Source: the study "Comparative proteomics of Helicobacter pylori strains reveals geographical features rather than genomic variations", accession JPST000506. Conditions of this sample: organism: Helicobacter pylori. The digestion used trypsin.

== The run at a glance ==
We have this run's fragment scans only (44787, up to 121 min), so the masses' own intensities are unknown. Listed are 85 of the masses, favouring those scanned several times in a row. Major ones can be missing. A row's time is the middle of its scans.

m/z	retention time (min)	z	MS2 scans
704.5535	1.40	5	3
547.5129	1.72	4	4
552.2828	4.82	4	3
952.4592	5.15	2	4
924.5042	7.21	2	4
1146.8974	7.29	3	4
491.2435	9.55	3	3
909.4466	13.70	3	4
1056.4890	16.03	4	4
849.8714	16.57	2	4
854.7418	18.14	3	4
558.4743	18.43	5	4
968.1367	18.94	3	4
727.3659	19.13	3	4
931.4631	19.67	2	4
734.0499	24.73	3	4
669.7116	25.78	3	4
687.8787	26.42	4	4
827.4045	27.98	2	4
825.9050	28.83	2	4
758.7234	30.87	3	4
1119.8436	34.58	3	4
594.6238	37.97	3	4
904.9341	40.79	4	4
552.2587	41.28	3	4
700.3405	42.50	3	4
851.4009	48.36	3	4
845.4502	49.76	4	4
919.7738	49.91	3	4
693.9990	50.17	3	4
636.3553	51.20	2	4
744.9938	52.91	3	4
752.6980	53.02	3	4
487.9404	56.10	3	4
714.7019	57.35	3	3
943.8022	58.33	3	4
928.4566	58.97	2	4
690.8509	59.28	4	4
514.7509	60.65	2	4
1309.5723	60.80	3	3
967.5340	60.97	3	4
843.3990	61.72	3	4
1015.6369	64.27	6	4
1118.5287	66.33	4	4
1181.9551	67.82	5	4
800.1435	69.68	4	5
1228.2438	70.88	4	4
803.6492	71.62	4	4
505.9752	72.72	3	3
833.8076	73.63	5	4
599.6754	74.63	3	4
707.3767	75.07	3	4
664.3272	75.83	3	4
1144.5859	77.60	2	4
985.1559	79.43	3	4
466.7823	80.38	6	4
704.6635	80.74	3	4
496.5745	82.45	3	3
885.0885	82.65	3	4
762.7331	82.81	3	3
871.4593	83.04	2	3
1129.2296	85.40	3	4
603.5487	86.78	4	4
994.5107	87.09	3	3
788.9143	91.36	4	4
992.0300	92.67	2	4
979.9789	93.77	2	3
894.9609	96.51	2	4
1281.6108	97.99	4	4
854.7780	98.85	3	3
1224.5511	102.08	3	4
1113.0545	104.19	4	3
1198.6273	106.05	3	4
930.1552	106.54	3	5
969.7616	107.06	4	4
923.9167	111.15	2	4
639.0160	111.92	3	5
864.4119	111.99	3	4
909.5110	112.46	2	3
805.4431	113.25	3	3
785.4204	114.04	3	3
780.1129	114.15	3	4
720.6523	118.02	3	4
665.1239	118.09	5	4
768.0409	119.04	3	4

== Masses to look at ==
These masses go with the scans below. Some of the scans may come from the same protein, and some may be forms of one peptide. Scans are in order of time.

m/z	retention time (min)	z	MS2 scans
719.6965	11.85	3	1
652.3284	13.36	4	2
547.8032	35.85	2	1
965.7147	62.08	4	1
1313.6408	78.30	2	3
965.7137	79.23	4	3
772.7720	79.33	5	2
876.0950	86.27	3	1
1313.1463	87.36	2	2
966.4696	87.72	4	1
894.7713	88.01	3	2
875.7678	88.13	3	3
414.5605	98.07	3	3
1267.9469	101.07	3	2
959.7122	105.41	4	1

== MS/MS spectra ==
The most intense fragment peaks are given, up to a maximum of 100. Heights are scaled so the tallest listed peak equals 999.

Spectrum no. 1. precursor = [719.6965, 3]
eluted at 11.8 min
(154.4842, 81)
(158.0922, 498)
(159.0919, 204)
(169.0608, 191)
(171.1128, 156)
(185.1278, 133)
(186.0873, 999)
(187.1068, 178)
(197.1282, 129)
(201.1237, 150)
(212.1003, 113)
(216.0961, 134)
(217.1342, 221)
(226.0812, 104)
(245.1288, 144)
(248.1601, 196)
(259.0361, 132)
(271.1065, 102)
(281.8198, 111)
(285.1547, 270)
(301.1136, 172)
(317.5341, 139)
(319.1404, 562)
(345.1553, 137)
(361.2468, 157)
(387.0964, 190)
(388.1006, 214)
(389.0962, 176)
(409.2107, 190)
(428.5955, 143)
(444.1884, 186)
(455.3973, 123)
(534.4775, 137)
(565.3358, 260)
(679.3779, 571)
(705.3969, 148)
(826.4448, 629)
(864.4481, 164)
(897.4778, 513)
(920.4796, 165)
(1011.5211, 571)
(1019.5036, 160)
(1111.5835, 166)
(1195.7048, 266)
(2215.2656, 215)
Annotation: y2 +TK (248.1601), y3 +I (361.2468), y5 +GF (565.3358), y6 +N (679.3779), y7 +F (826.4448), y8 +A (897.4778), y9 +N (1011.5211), b2 +LG (171.1128), b3 +N (285.1547), internal GNF (319.1404)
Peptide: LGNFAAGNSSQVNAFNGFITK (prob. 0.90)
From: Adhesin (alpB, A0PAR3)

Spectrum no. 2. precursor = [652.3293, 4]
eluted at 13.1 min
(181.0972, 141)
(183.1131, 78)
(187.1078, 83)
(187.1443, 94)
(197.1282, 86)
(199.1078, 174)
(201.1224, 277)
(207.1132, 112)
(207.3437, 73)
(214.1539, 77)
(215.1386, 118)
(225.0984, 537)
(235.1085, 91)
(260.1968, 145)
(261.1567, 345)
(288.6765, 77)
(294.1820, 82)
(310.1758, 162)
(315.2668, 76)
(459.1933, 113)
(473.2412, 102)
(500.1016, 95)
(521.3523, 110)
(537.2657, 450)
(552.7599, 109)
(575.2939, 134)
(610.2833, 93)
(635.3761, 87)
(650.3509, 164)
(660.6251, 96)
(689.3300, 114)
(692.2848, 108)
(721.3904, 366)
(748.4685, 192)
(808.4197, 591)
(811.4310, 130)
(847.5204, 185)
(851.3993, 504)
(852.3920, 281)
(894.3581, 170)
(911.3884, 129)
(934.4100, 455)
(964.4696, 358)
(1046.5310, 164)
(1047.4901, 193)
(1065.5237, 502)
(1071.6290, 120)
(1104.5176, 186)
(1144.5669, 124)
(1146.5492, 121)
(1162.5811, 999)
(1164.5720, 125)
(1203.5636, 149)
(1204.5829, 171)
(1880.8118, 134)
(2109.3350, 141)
Annotation: y2 +YK (310.1758), y3 +Y (473.2412), y6 +YNT (851.3993), y7 +I (964.4696), y8 +T (1065.5237), y9 +P (1162.5811), b2 +SH (225.0984), b6 (692.2848), b8 +IE (934.4100), b9 +I (1047.4901), b10 +G (1104.5176), b10^2 (552.7599), b11 +V (1203.5636), y9-H2O (1144.5669), b8-NH3^2 (459.1933), internal PT-H2O (181.0972), internal SI-H2O (183.1131), internal TI-CO (187.1443), internal TI-H2O (197.1282), internal PT (199.1078), internal SI (201.1224), internal TI (215.1386)
Peptide: SHN(deam)QHSIEIGVQIPTIYNTYYK (prob. 0.70); alternatively SHNQ(deam)HSIEIGVQIPTIYNTYYK (prob. 0.20)
From: a variant or close relative of Adhesin (alpB, A0PAR3)

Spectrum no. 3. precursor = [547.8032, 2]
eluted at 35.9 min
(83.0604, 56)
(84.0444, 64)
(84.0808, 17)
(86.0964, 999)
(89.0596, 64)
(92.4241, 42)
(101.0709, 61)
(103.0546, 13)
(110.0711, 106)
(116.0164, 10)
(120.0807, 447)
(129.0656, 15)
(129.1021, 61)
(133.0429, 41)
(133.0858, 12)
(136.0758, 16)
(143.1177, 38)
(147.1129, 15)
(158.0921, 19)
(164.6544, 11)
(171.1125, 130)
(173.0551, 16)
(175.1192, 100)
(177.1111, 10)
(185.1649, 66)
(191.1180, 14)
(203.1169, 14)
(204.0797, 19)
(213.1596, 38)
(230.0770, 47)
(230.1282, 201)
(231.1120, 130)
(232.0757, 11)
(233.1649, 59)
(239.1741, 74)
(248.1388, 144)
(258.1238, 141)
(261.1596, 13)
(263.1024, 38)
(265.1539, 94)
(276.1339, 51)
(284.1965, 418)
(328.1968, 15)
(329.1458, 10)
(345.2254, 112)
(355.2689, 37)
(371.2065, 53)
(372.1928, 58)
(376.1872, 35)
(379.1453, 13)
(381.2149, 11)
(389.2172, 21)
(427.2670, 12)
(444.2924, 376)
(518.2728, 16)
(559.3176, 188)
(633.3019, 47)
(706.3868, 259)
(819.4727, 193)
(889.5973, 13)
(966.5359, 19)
Annotation: y1 +R (175.1192), y3 +GL (345.2254), y4 +V (444.2924), y5 +D (559.3176), y6 +F (706.3868), y7 +L (819.4727), y8 +F (966.5359), b2 +QF (276.1339), b3 +L (389.2172), y1-NH3 (158.0921), y3-NH3 (328.1968), y4-NH3 (427.2670), b2-H2O (258.1238), b3-H2O (371.2065), b3-NH3 (372.1928), b4-H2O (518.2728), b5-H2O (633.3019), a1 (101.0709), a2 (248.1388), internal GL-CO (143.1177), internal GL (171.1125), internal FL-CO (233.1649), internal FL (261.1596), internal FD (263.1024), internal LFD (376.1872), imm Q-NH3 (84.0444), imm L/I (86.0964), imm F (120.0807)
Peptide: QFLFDVGLR (prob. 0.99)
From: Adhesin (alpB, A0PAR3)

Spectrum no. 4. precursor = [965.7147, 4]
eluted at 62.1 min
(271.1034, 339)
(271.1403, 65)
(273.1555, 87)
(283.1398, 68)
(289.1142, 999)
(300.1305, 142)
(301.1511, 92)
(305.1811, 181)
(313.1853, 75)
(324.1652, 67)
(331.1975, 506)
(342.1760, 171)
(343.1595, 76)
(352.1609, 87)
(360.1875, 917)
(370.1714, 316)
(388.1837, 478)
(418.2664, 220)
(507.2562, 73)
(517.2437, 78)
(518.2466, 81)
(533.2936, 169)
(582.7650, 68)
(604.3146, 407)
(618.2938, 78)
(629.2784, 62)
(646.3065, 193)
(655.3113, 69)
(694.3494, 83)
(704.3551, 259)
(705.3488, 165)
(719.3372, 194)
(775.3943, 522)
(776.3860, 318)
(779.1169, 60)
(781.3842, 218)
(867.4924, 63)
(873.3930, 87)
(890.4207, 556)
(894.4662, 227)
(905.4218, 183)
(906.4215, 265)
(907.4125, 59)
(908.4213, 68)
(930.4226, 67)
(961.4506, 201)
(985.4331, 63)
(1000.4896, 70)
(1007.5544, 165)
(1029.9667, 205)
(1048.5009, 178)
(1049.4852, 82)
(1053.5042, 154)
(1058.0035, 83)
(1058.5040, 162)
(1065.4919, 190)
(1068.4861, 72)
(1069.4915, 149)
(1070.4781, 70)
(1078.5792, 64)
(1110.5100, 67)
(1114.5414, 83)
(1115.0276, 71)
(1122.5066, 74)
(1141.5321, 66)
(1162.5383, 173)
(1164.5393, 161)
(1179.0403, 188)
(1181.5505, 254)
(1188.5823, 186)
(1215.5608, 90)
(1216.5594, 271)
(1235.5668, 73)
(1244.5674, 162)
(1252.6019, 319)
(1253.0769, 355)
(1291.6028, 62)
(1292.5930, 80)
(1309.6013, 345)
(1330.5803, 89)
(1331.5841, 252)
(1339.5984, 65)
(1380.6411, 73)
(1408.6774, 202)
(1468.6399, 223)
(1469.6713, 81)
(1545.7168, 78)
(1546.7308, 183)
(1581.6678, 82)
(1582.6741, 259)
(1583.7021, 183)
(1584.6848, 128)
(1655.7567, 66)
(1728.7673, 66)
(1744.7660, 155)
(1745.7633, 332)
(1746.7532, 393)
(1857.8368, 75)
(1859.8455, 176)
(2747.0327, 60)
Annotation: y3 +SAK (305.1811), y4 +L (418.2664), y5 +D (533.2936), y6^2 +N (324.1652), y7 +G (704.3551), y8 +A (775.3943), y13 (1291.6028), y13^2 (646.3065), y16 +QHV (1655.7567), y39^3 (1244.5674), b10 (930.4226), b15 (1331.5841), b26^2 (1235.5668), y39-NH3^2 (1857.8368), precursor-NH3^4 (961.4506)
Peptide: QASITMGPSGDSGAATAFLDAALAQHVFN(-nh3)SANAGNDLSAK (prob. 0.15); alternatively QASITMGPSGDSGAATAFLDAALAQHVFNSAN(-nh3)AGNDLSAK (prob. 0.15)
From: a variant or close relative of Adhesin (alpB, A0PAR3), if the peptide is right

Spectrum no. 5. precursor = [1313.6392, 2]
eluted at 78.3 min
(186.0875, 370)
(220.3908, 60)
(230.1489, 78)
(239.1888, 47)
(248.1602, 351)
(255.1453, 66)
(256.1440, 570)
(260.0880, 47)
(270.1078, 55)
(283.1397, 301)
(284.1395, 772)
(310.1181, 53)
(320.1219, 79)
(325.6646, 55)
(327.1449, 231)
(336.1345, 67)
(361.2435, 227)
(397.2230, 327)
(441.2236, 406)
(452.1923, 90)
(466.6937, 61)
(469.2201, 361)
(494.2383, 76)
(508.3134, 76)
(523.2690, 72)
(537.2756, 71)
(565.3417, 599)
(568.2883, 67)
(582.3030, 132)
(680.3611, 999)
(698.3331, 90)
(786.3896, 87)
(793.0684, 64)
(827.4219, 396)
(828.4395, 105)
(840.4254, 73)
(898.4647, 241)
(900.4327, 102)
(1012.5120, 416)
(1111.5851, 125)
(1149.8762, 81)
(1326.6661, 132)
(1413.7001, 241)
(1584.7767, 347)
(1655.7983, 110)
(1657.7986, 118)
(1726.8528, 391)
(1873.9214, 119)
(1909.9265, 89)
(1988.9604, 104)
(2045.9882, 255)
Relative to scan 1, the neutral mass is about 469.20 Da heavier. The peaks in common include that scan's y2, y3 and y5.
Annotation: y2 +TK (248.1602), y3 +I (361.2435), y4 +F (508.3134), y5 +G (565.3417), y6 +N(deam) (680.3611), y7 +F (827.4219), y8 +A (898.4647), y9 +N (1012.5120), y10 +V (1111.5851), y12 +SQ (1326.6661), y13 +S (1413.7001), y15 +GN (1584.7767), y16 +A (1655.7983), y17 +A (1726.8528), y18 +F (1873.9214), b2 +AN (186.0875), b3 +P (283.1397), b4 +W (469.2201), b5 +L (582.3030), b8 +GNF (900.4327), y2-H2O (230.1489), b4-NH3 (452.1923), a3 (255.1453), a4 (441.2236), internal PW-CO (256.1440), internal PW (284.1395), internal FN(deam)G (320.1219), internal PWL (397.2230), internal PWLGN (568.2883)
Peptide: ANPWLGNFAAGNSSQVNAFN(deam)GFITK (prob. 0.99)
From: Adhesin (alpB, A0PAR3)

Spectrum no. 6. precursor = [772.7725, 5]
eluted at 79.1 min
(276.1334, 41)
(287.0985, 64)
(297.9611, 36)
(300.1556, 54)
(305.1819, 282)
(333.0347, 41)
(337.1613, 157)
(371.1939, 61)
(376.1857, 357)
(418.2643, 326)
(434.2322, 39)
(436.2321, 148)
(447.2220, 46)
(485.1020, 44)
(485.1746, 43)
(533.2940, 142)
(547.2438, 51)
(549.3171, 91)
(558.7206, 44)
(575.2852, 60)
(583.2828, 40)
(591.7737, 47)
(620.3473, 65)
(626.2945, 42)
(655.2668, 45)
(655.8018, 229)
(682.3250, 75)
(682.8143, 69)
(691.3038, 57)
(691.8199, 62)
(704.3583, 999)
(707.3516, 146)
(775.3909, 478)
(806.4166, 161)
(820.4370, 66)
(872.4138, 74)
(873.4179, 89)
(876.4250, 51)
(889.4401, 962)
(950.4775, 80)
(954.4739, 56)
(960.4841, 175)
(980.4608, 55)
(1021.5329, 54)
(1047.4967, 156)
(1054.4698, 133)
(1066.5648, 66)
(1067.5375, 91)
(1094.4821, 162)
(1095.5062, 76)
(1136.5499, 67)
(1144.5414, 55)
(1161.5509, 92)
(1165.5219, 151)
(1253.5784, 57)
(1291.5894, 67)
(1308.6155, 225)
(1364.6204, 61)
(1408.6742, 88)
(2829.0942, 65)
Annotation: y3 +SAK (305.1819), y4 +L (418.2643), y5 +D (533.2940), y7 +GN (704.3583), y8 +A (775.3909), y9 +N (889.4401), y10 +A (960.4841), y11 +S (1047.4967), y12 +N (1161.5509), y13 +F (1308.6155), y17^2 (872.4138), y12-NH3 (1144.5414), y13-NH3 (1291.5894), b7-NH3 (655.2668), internal GND (287.0985), internal LDA (300.1556), internal AQH (337.1613), internal LDAA (371.1939), internal FLD (376.1857), internal AQHV (436.2321), internal AFLD (447.2220)
Peptide: (pyro)-QASITMGPSGDSGAATAFLDAALAQHVFNSANAGNDLSAK (prob. 0.90)
From: a variant or close relative of Adhesin (alpB, A0PAR3)

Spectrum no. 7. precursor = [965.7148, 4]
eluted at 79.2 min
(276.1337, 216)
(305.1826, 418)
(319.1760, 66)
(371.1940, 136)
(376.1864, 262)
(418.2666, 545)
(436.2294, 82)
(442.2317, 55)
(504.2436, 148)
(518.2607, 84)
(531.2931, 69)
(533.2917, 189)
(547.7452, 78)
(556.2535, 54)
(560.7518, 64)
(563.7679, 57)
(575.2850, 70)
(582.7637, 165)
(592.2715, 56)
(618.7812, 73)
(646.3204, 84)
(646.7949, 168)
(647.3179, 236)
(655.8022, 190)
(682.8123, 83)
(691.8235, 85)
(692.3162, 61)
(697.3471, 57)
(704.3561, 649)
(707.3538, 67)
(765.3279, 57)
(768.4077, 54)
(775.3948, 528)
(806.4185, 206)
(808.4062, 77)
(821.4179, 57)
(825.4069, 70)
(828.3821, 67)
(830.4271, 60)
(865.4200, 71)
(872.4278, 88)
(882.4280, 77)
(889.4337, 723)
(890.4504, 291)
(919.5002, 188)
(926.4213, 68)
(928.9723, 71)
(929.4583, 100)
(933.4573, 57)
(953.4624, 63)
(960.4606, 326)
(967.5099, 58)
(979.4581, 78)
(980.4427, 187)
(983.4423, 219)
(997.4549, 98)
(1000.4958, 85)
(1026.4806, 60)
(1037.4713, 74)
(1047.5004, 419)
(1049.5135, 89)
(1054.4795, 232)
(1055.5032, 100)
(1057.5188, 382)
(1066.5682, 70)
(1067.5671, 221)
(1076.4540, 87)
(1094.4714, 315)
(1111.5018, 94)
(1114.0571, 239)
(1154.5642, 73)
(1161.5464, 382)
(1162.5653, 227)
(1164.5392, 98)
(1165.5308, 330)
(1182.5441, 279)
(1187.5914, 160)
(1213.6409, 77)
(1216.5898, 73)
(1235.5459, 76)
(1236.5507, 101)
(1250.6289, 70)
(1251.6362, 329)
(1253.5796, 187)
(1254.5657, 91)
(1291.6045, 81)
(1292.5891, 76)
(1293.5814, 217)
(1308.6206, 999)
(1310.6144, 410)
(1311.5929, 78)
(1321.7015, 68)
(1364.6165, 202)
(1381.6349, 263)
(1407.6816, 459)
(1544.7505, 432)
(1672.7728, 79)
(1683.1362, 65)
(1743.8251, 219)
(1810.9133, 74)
The same neutral mass as scan 6, at another charge and at about the same time. Recurring here: that scan's y5, y7, y8, y9, y11, y12, y13 and y17^2.
Annotation: y3 +SAK (305.1826), y4 +L (418.2666), y5 +D (533.2917), y7 +GN (704.3561), y8 +A (775.3948), y9 +N (889.4337), y10 +A (960.4606), y11 +S (1047.5004), y12 +N (1161.5464), y13 +F (1308.6206), y14 +V (1407.6816), y15 +H (1544.7505), y16 +Q (1672.7728), y17 +A (1743.8251), y17^2 (872.4278), y18^2 +L (928.9723), y21^2 +DAA (1057.5188), y22^2 +L (1114.0571), y23^2 +F (1187.5914), y13-NH3 (1291.6045), y16-NH3^2 (828.3821), internal LDAA (371.1940), internal FLD (376.1864), internal AQHV (436.2294)
Peptide: (pyro)-QASITMGPSGDSGAATAFLDAALAQHVFNSANAGNDLSAK (prob. 0.90)
From: a variant or close relative of Adhesin (alpB, A0PAR3)

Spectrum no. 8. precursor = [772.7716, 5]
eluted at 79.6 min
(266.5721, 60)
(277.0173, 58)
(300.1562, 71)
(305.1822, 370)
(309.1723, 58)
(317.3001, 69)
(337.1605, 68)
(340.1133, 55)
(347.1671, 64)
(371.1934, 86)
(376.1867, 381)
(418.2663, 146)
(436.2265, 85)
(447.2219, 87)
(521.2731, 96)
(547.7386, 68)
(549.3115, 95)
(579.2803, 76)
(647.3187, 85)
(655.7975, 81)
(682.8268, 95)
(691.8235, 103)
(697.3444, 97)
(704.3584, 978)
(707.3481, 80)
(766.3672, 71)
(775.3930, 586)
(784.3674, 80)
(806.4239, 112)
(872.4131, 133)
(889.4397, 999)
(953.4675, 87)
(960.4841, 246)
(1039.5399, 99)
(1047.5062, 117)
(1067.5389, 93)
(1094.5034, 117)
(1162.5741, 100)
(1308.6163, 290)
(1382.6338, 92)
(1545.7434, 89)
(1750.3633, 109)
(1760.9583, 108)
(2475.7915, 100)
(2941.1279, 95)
Same precursor as scan 6. The peaks in common include scan 6's y3, y4, y7, y8, y9, y10, y11 and y13.
Annotation: y3 +SAK (305.1822), y4 +L (418.2663), y7 +GND (704.3584), y8 +A (775.3930), y9 +N (889.4397), y10 +A (960.4841), y11 +S (1047.5062), y13 +FN (1308.6163), internal LDA (300.1562), internal AQH (337.1605), internal LDAA (371.1934), internal FLD (376.1867), internal AFLD (447.2219)
Peptide: (pyro)-QASITMGPSGDSGAATAFLDAALAQHVFNSANAGNDLSAK (prob. 0.60)
From: a variant or close relative of Adhesin (alpB, A0PAR3), if the peptide is right

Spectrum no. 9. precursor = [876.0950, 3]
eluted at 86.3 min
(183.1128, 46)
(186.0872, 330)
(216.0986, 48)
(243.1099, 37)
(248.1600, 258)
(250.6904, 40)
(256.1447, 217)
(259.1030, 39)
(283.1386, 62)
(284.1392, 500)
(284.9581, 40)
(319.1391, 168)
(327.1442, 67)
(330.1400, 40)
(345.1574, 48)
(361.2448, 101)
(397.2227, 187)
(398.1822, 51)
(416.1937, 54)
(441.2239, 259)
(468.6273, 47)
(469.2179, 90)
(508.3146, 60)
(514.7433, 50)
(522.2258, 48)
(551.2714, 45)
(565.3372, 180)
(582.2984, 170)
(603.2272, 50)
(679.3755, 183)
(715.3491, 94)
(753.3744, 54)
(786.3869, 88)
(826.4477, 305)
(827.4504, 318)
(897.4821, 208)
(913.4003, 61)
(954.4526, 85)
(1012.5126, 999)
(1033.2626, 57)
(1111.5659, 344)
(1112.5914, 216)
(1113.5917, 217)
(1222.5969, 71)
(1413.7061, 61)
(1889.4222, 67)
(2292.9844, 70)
Same neutral mass as scan 5, in a different charge state, but 8 min later. A modification may sit on another residue here, which would move the fragments between the two sites. The peaks in common include scan 5's b5, y2, y3, y4, y5, y9, y10 and y13.
Annotation: y2 +TK (248.1600), y3 +I (361.2448), y4 +F (508.3146), y5 +G (565.3372), y6 +N (679.3755), y7 +F (826.4477), y8 +A (897.4821), y9 +N(deam) (1012.5126), y10 +V (1111.5659), y13 +SSQ (1413.7061), b2 +AN (186.0872), b3 +P (283.1386), b4 +W (469.2179), b5 +L (582.2984), b7 +GN (753.3744), y11-NH3 (1222.5969), b9-NH3 (954.4526), a4 (441.2239), internal SQ (216.0986), internal AGN (243.1099), internal PW-CO (256.1447), internal GNS (259.1030), internal PW (284.1392), internal GNF (319.1391), internal AGNS (330.1400), internal PWL (397.2227), internal NPW (398.1822), y7 M+1 (827.4504)
Peptide: ANPWLGNFAAGNSSQVN(deam)AFNGFITK (prob. 0.99)
From: Adhesin (alpB, A0PAR3)

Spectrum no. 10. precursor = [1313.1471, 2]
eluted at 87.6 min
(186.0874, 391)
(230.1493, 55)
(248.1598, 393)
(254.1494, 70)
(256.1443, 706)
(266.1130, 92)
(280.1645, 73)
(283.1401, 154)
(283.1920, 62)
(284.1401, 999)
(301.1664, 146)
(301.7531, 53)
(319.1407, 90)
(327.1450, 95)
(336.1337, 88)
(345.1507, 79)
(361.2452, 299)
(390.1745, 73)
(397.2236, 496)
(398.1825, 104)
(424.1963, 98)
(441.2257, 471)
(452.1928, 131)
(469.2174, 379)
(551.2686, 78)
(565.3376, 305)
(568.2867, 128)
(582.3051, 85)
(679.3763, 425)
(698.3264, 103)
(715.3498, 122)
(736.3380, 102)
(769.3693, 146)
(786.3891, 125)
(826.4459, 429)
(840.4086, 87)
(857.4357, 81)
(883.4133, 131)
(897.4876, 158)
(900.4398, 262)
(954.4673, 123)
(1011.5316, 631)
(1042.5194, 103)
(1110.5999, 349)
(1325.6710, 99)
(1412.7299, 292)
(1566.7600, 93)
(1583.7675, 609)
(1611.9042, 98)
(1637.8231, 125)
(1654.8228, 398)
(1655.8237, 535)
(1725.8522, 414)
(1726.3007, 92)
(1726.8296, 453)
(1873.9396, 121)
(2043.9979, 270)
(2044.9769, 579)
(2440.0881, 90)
Relative to scan 9, this peptide measures about 0.98 Da lighter. Shared peaks include that scan's b4, b5, y2, y3, y5, y6, y7 and y8. Moved by the same mass: scan 9's y9 to 1011.5316, y10 to 1110.5999, y13 to 1412.7299.
Annotation: y2 +TK (248.1598), y3 +I (361.2452), y5 +GF (565.3376), y6 +N (679.3763), y7 +F (826.4459), y8 +A (897.4876), y9 +N (1011.5316), y10 +V (1110.5999), y12 +SQ (1325.6710), y13 +S (1412.7299), y15 +GN (1583.7675), y16 +A (1654.8228), y17 +A (1725.8522), y20 +GNF (2043.9979), b2 +AN (186.0874), b3 +P (283.1401), b4 +W (469.2174), b5 +L (582.3051), b8 +GNF (900.4398), b10 +AA (1042.5194), y2-H2O (230.1493), y15-NH3 (1566.7600), y16-NH3 (1637.8231), b3-NH3 (266.1130), b4-NH3 (452.1928), b7-NH3 (736.3380), b8-NH3 (883.4133), a4 (441.2257), internal PW-CO (256.1443), internal PW (284.1401), internal GNF (319.1407), internal PWL (397.2236), internal NPW (398.1825), internal PWLGN (568.2867), y16 M+1 (1655.8237)
Peptide: ANPWLGNFAAGNSSQVNAFNGFITK (prob. 0.99)
From: Adhesin (alpB, A0PAR3)

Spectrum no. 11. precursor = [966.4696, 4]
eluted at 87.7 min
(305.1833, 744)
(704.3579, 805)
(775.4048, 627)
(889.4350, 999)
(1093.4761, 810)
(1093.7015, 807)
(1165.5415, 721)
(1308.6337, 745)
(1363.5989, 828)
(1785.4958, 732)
Annotation: y3 +SAK (305.1833), y7 (704.3579), y8 +A (775.4048), y9 +N (889.4350), y13 (1308.6337)
Peptide: QASITM(ox)GPSGNSGAAAAFLDAALAQHVFNSANAGNDLSAK isolated at M+1 (prob. 0.40); alternatively QASITM(ox)GPSGDSGAAAAFLDAALAQHVFNSANAGNDLSAK (prob. 0.20)
From: a variant or close relative of Adhesin (alpB, A0PAR3), if the peptide is right

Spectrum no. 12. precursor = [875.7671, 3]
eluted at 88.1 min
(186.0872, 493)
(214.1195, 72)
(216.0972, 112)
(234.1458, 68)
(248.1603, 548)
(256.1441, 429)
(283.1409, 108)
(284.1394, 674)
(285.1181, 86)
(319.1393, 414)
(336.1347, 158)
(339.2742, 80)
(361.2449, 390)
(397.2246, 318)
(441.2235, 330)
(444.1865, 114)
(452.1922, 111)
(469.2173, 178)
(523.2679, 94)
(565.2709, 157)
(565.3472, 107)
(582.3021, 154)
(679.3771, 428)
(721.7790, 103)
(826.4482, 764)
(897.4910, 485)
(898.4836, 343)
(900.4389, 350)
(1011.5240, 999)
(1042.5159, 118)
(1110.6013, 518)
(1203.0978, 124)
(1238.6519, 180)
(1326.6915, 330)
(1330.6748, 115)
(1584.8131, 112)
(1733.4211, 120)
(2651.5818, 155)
Same neutral mass as scan 10, at another charge. Recurring here: scan 10's b10, y2, y3, y6, y7, y8, y9 and y10.
Annotation: y2 +TK (248.1603), y3 +I (361.2449), y6 +NGF (679.3771), y7 +F (826.4482), y8 +A (897.4910), y9 +N (1011.5240), y10 +V (1110.6013), y11 +Q (1238.6519), b2 +AN (186.0872), b3 +P (283.1409), b4 +W (469.2173), b5 +L (582.3021), b8 +GNF (900.4389), b10 +AA (1042.5159), b4-NH3 (452.1922), b5-NH3 (565.2709), a4 (441.2235), internal VN (214.1195), internal SQ (216.0972), internal PW-CO (256.1441), internal PW (284.1394), internal GNF (319.1393), internal PWL (397.2246)
Peptide: ANPWLGNFAAGNSSQVNAFNGFITK (prob. 0.99)
From: Adhesin (alpB, A0PAR3)

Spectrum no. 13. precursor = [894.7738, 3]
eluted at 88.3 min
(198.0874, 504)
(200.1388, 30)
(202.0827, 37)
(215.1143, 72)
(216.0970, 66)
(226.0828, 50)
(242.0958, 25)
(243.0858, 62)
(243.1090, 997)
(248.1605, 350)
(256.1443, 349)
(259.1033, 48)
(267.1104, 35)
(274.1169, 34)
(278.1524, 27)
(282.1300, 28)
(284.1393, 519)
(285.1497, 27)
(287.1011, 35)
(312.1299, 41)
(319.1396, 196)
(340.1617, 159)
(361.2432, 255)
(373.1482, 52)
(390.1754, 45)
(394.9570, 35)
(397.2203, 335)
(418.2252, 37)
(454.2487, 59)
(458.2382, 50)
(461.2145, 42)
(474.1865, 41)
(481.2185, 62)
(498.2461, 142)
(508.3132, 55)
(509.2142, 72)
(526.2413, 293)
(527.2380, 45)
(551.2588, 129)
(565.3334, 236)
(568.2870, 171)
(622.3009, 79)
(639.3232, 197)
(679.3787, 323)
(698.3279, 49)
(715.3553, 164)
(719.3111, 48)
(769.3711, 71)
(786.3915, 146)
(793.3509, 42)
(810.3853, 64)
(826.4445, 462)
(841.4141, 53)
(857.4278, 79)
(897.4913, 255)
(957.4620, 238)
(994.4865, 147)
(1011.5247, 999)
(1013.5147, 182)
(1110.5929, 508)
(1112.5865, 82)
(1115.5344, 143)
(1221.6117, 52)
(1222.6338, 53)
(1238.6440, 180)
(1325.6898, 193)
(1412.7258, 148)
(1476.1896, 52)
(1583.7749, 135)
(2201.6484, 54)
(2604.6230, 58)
Against scan 10, the neutral mass is about 57.02 Da heavier. Shared peaks include scan 10's y6, y7, y8, y9, y10, y12, y13 and y15. Moved by the same mass: that scan's b2 to 243.1090, b3 to 340.1617, b4 to 526.2413, b5 to 639.3232, b8 to 957.4620.
Annotation: y2 +TK (248.1605), y3 +I (361.2432), y4 +F (508.3132), y5 +G (565.3334), y6 +N (679.3787), y7 +F (826.4445), y8 +A (897.4913), y9 +N (1011.5247), y10 +V (1110.5929), y11 +Q (1238.6440), y12 +S (1325.6898), y13 +S (1412.7258), y15 +GN (1583.7749), b2 +(cam)-AN (243.1090), b3 +P (340.1617), b4 +W (526.2413), b5 +L (639.3232), b7 +GN (810.3853), b8 +F (957.4620), y9-NH3 (994.4865), y11-NH3 (1221.6117), b2-NH3 (226.0828), b4-NH3 (509.2142), b5-NH3 (622.3009), a2 (215.1143), a4 (498.2461), internal SQ-H2O (198.0874), internal NS (202.0827), internal SQ (216.0970), internal PW-CO (256.1443), internal GNS (259.1033), internal PW (284.1393), internal GNF (319.1396), internal GNFA (390.1754), internal PWL (397.2203), internal PWLGN (568.2870), internal PWLGNF (715.3553)
Peptide: (cam)-ANPWLGNFAAGNSSQVNAFNGFITK (prob. 0.65)
From: Adhesin (alpB, A0PAR3), if the peptide is right

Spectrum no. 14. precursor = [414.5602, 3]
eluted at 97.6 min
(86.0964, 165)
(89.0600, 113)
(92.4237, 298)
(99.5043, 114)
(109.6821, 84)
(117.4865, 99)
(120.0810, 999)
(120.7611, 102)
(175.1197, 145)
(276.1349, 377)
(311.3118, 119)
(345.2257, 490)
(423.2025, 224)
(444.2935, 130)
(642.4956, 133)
Relative to scan 3, the neutral mass is about 147.07 Da heavier. Recurring here: scan 3's y1, y3 and y4. Moved by the same mass: scan 3's b2 to 423.2025 (b3 here).
Annotation: y1 +R (175.1197), y3 +GL (345.2257), y4 +V (444.2935), b2 +FQ (276.1349), b3 +F (423.2025), imm L/I (86.0964), imm F (120.0810)
Peptide: FQFLFDVGLR (prob. 0.99)
From: Adhesin (alpB, A0PAR3)

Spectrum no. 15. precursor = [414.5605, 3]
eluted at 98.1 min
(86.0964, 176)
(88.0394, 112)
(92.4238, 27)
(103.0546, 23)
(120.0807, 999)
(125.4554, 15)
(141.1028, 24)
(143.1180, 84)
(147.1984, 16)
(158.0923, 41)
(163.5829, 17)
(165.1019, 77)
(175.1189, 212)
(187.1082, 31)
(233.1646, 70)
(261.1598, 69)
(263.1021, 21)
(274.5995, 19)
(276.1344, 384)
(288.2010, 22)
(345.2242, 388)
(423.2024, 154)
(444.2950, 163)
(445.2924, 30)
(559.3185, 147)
Same precursor as scan 14. Recurring here: that scan's b2, b3, y1, y3 and y4.
Annotation: y1 +R (175.1189), y2 +L (288.2010), y3 +G (345.2242), y4 +V (444.2950), y5 +D (559.3185), b2 +FQ (276.1344), b3 +F (423.2024), y1-NH3 (158.0923), internal FL-CO (233.1646), internal FL (261.1598), internal FD (263.1021), imm L/I (86.0964), imm D (88.0394), imm F (120.0807)
Peptide: FQFLFDVGLR (prob. 0.99)
From: Adhesin (alpB, A0PAR3)

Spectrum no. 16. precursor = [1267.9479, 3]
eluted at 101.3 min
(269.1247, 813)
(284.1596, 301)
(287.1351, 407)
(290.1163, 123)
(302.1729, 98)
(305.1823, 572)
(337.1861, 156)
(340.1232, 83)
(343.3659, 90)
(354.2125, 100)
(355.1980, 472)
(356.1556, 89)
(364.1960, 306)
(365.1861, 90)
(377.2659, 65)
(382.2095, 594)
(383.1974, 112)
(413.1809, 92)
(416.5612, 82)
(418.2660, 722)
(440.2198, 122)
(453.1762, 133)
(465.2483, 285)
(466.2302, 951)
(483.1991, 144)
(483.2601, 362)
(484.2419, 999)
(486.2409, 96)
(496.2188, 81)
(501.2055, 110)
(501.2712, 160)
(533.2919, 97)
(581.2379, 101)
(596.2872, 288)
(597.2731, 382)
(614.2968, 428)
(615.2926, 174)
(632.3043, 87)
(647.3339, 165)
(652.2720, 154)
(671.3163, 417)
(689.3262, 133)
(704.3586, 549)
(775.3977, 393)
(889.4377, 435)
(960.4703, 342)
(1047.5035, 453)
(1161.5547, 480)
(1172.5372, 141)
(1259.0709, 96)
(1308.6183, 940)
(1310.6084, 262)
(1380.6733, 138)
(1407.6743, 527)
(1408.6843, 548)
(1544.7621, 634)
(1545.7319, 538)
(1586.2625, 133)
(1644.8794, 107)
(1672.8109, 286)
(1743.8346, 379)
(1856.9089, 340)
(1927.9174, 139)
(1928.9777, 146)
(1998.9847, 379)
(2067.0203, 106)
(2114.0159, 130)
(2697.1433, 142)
Annotation: y3 +SAK (305.1823), y4 +L (418.2660), y5 +D (533.2919), y6 +N (647.3339), y7 +G (704.3586), y8 +A (775.3977), y9 +N (889.4377), y10 +A (960.4703), y11 +S (1047.5035), y12 +N (1161.5547), y13 +F (1308.6183), y14 +V (1407.6743), y15 +H (1544.7621), y16 +Q (1672.8109), y17 +A (1743.8346), y18 +L (1856.9089), y20 +AA (1998.9847), y21 +D (2114.0159), b3 +QAS (287.1351), b5 +IT (501.2712), b6 +M (632.3043), b7 +G (689.3262), b3-H2O (269.1247), b4-H2O (382.2095), b4-NH3 (383.1974), b5-H2O (483.2601), b5-NH3 (484.2419), b6-H2O (614.2968), b6-NH3 (615.2926), b7-H2O (671.3163), b22-H2O (1927.9174), internal SIT-H2O (284.1596), internal TMG (290.1163), internal SIT (302.1729), internal PSGN (356.1556), internal PSGNG (413.1809), y14 M+1 (1408.6843)
Peptide: QASITMGPSGNGGAAGAFLDAALAQHVFNSANAGNDLSAK (prob. 0.99)
From: Adhesin (alpB, A0PAR3)

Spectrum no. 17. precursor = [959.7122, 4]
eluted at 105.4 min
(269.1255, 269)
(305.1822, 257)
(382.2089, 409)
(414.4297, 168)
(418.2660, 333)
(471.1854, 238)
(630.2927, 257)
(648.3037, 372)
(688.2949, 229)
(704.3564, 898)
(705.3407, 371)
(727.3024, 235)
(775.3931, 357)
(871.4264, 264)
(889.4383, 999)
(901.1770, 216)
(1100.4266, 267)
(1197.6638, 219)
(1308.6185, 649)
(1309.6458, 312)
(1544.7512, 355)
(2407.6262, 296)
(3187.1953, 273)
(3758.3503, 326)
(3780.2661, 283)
Annotation: y3 +SAK (305.1822), y4 +L (418.2660), y7 +GND (704.3564), y8 +A (775.3931), y9 +N (889.4383), y13 (1308.6185), y15 +HV (1544.7512), y21^3 (705.3407), y9-H2O (871.4264), b3-H2O (269.1255), b4-H2O (382.2089)
Peptide: QASITMGPSGDSGAAGAFLDAALAQHVFNSANAGNDLSAK isolated at M+3 (prob. 0.60)
From: a variant or close relative of Adhesin (alpB, A0PAR3), if the peptide is right

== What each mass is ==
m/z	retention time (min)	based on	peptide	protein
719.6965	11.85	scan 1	LGNFAAGNSSQVNAFNGFITK	alpB
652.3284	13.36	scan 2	SHN(deam)QHSIEIGVQIPTIYNTYYK (site uncertain)	a variant or close relative of alpB
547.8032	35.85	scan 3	QFLFDVGLR	alpB
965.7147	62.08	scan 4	QASITMGPSGDSGAATAFLDAALAQHVFN(-nh3)SANAGNDLSAK (only a guess)	a variant or close relative of alpB, if the peptide is right
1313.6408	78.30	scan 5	ANPWLGNFAAGNSSQVNAFN(deam)GFITK	alpB
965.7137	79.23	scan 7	(pyro)-QASITMGPSGDSGAATAFLDAALAQHVFNSANAGNDLSAK	a variant or close relative of alpB
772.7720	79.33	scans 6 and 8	(pyro)-QASITMGPSGDSGAATAFLDAALAQHVFNSANAGNDLSAK	a variant or close relative of alpB
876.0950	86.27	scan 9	ANPWLGNFAAGNSSQVN(deam)AFNGFITK	alpB
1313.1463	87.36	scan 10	ANPWLGNFAAGNSSQVNAFNGFITK	alpB
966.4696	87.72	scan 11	QASITM(ox)GPSGNSGAAAAFLDAALAQHVFNSANAGNDLSAK isolated at M+1 (only a guess)	a variant or close relative of alpB, if the peptide is right
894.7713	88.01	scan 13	(cam)-ANPWLGNFAAGNSSQVNAFNGFITK (uncertain)	alpB, if the peptide is right
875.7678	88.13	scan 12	ANPWLGNFAAGNSSQVNAFNGFITK	alpB
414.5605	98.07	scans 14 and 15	FQFLFDVGLR	alpB
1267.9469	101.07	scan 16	QASITMGPSGNGGAAGAFLDAALAQHVFNSANAGNDLSAK	alpB
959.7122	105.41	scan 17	QASITMGPSGDSGAAGAFLDAALAQHVFNSANAGNDLSAK isolated at M+3 (uncertain)	a variant or close relative of alpB, if the peptide is right

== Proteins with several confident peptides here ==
- Scans 1, 2, 3, 5, 6, 7, 9, 10, 12, 14, 15 and 16: 7 peptides of Adhesin (alpB, A0PAR3) or of its close relatives. Scans 4, 8, 11, 13 and 17 may belong here too.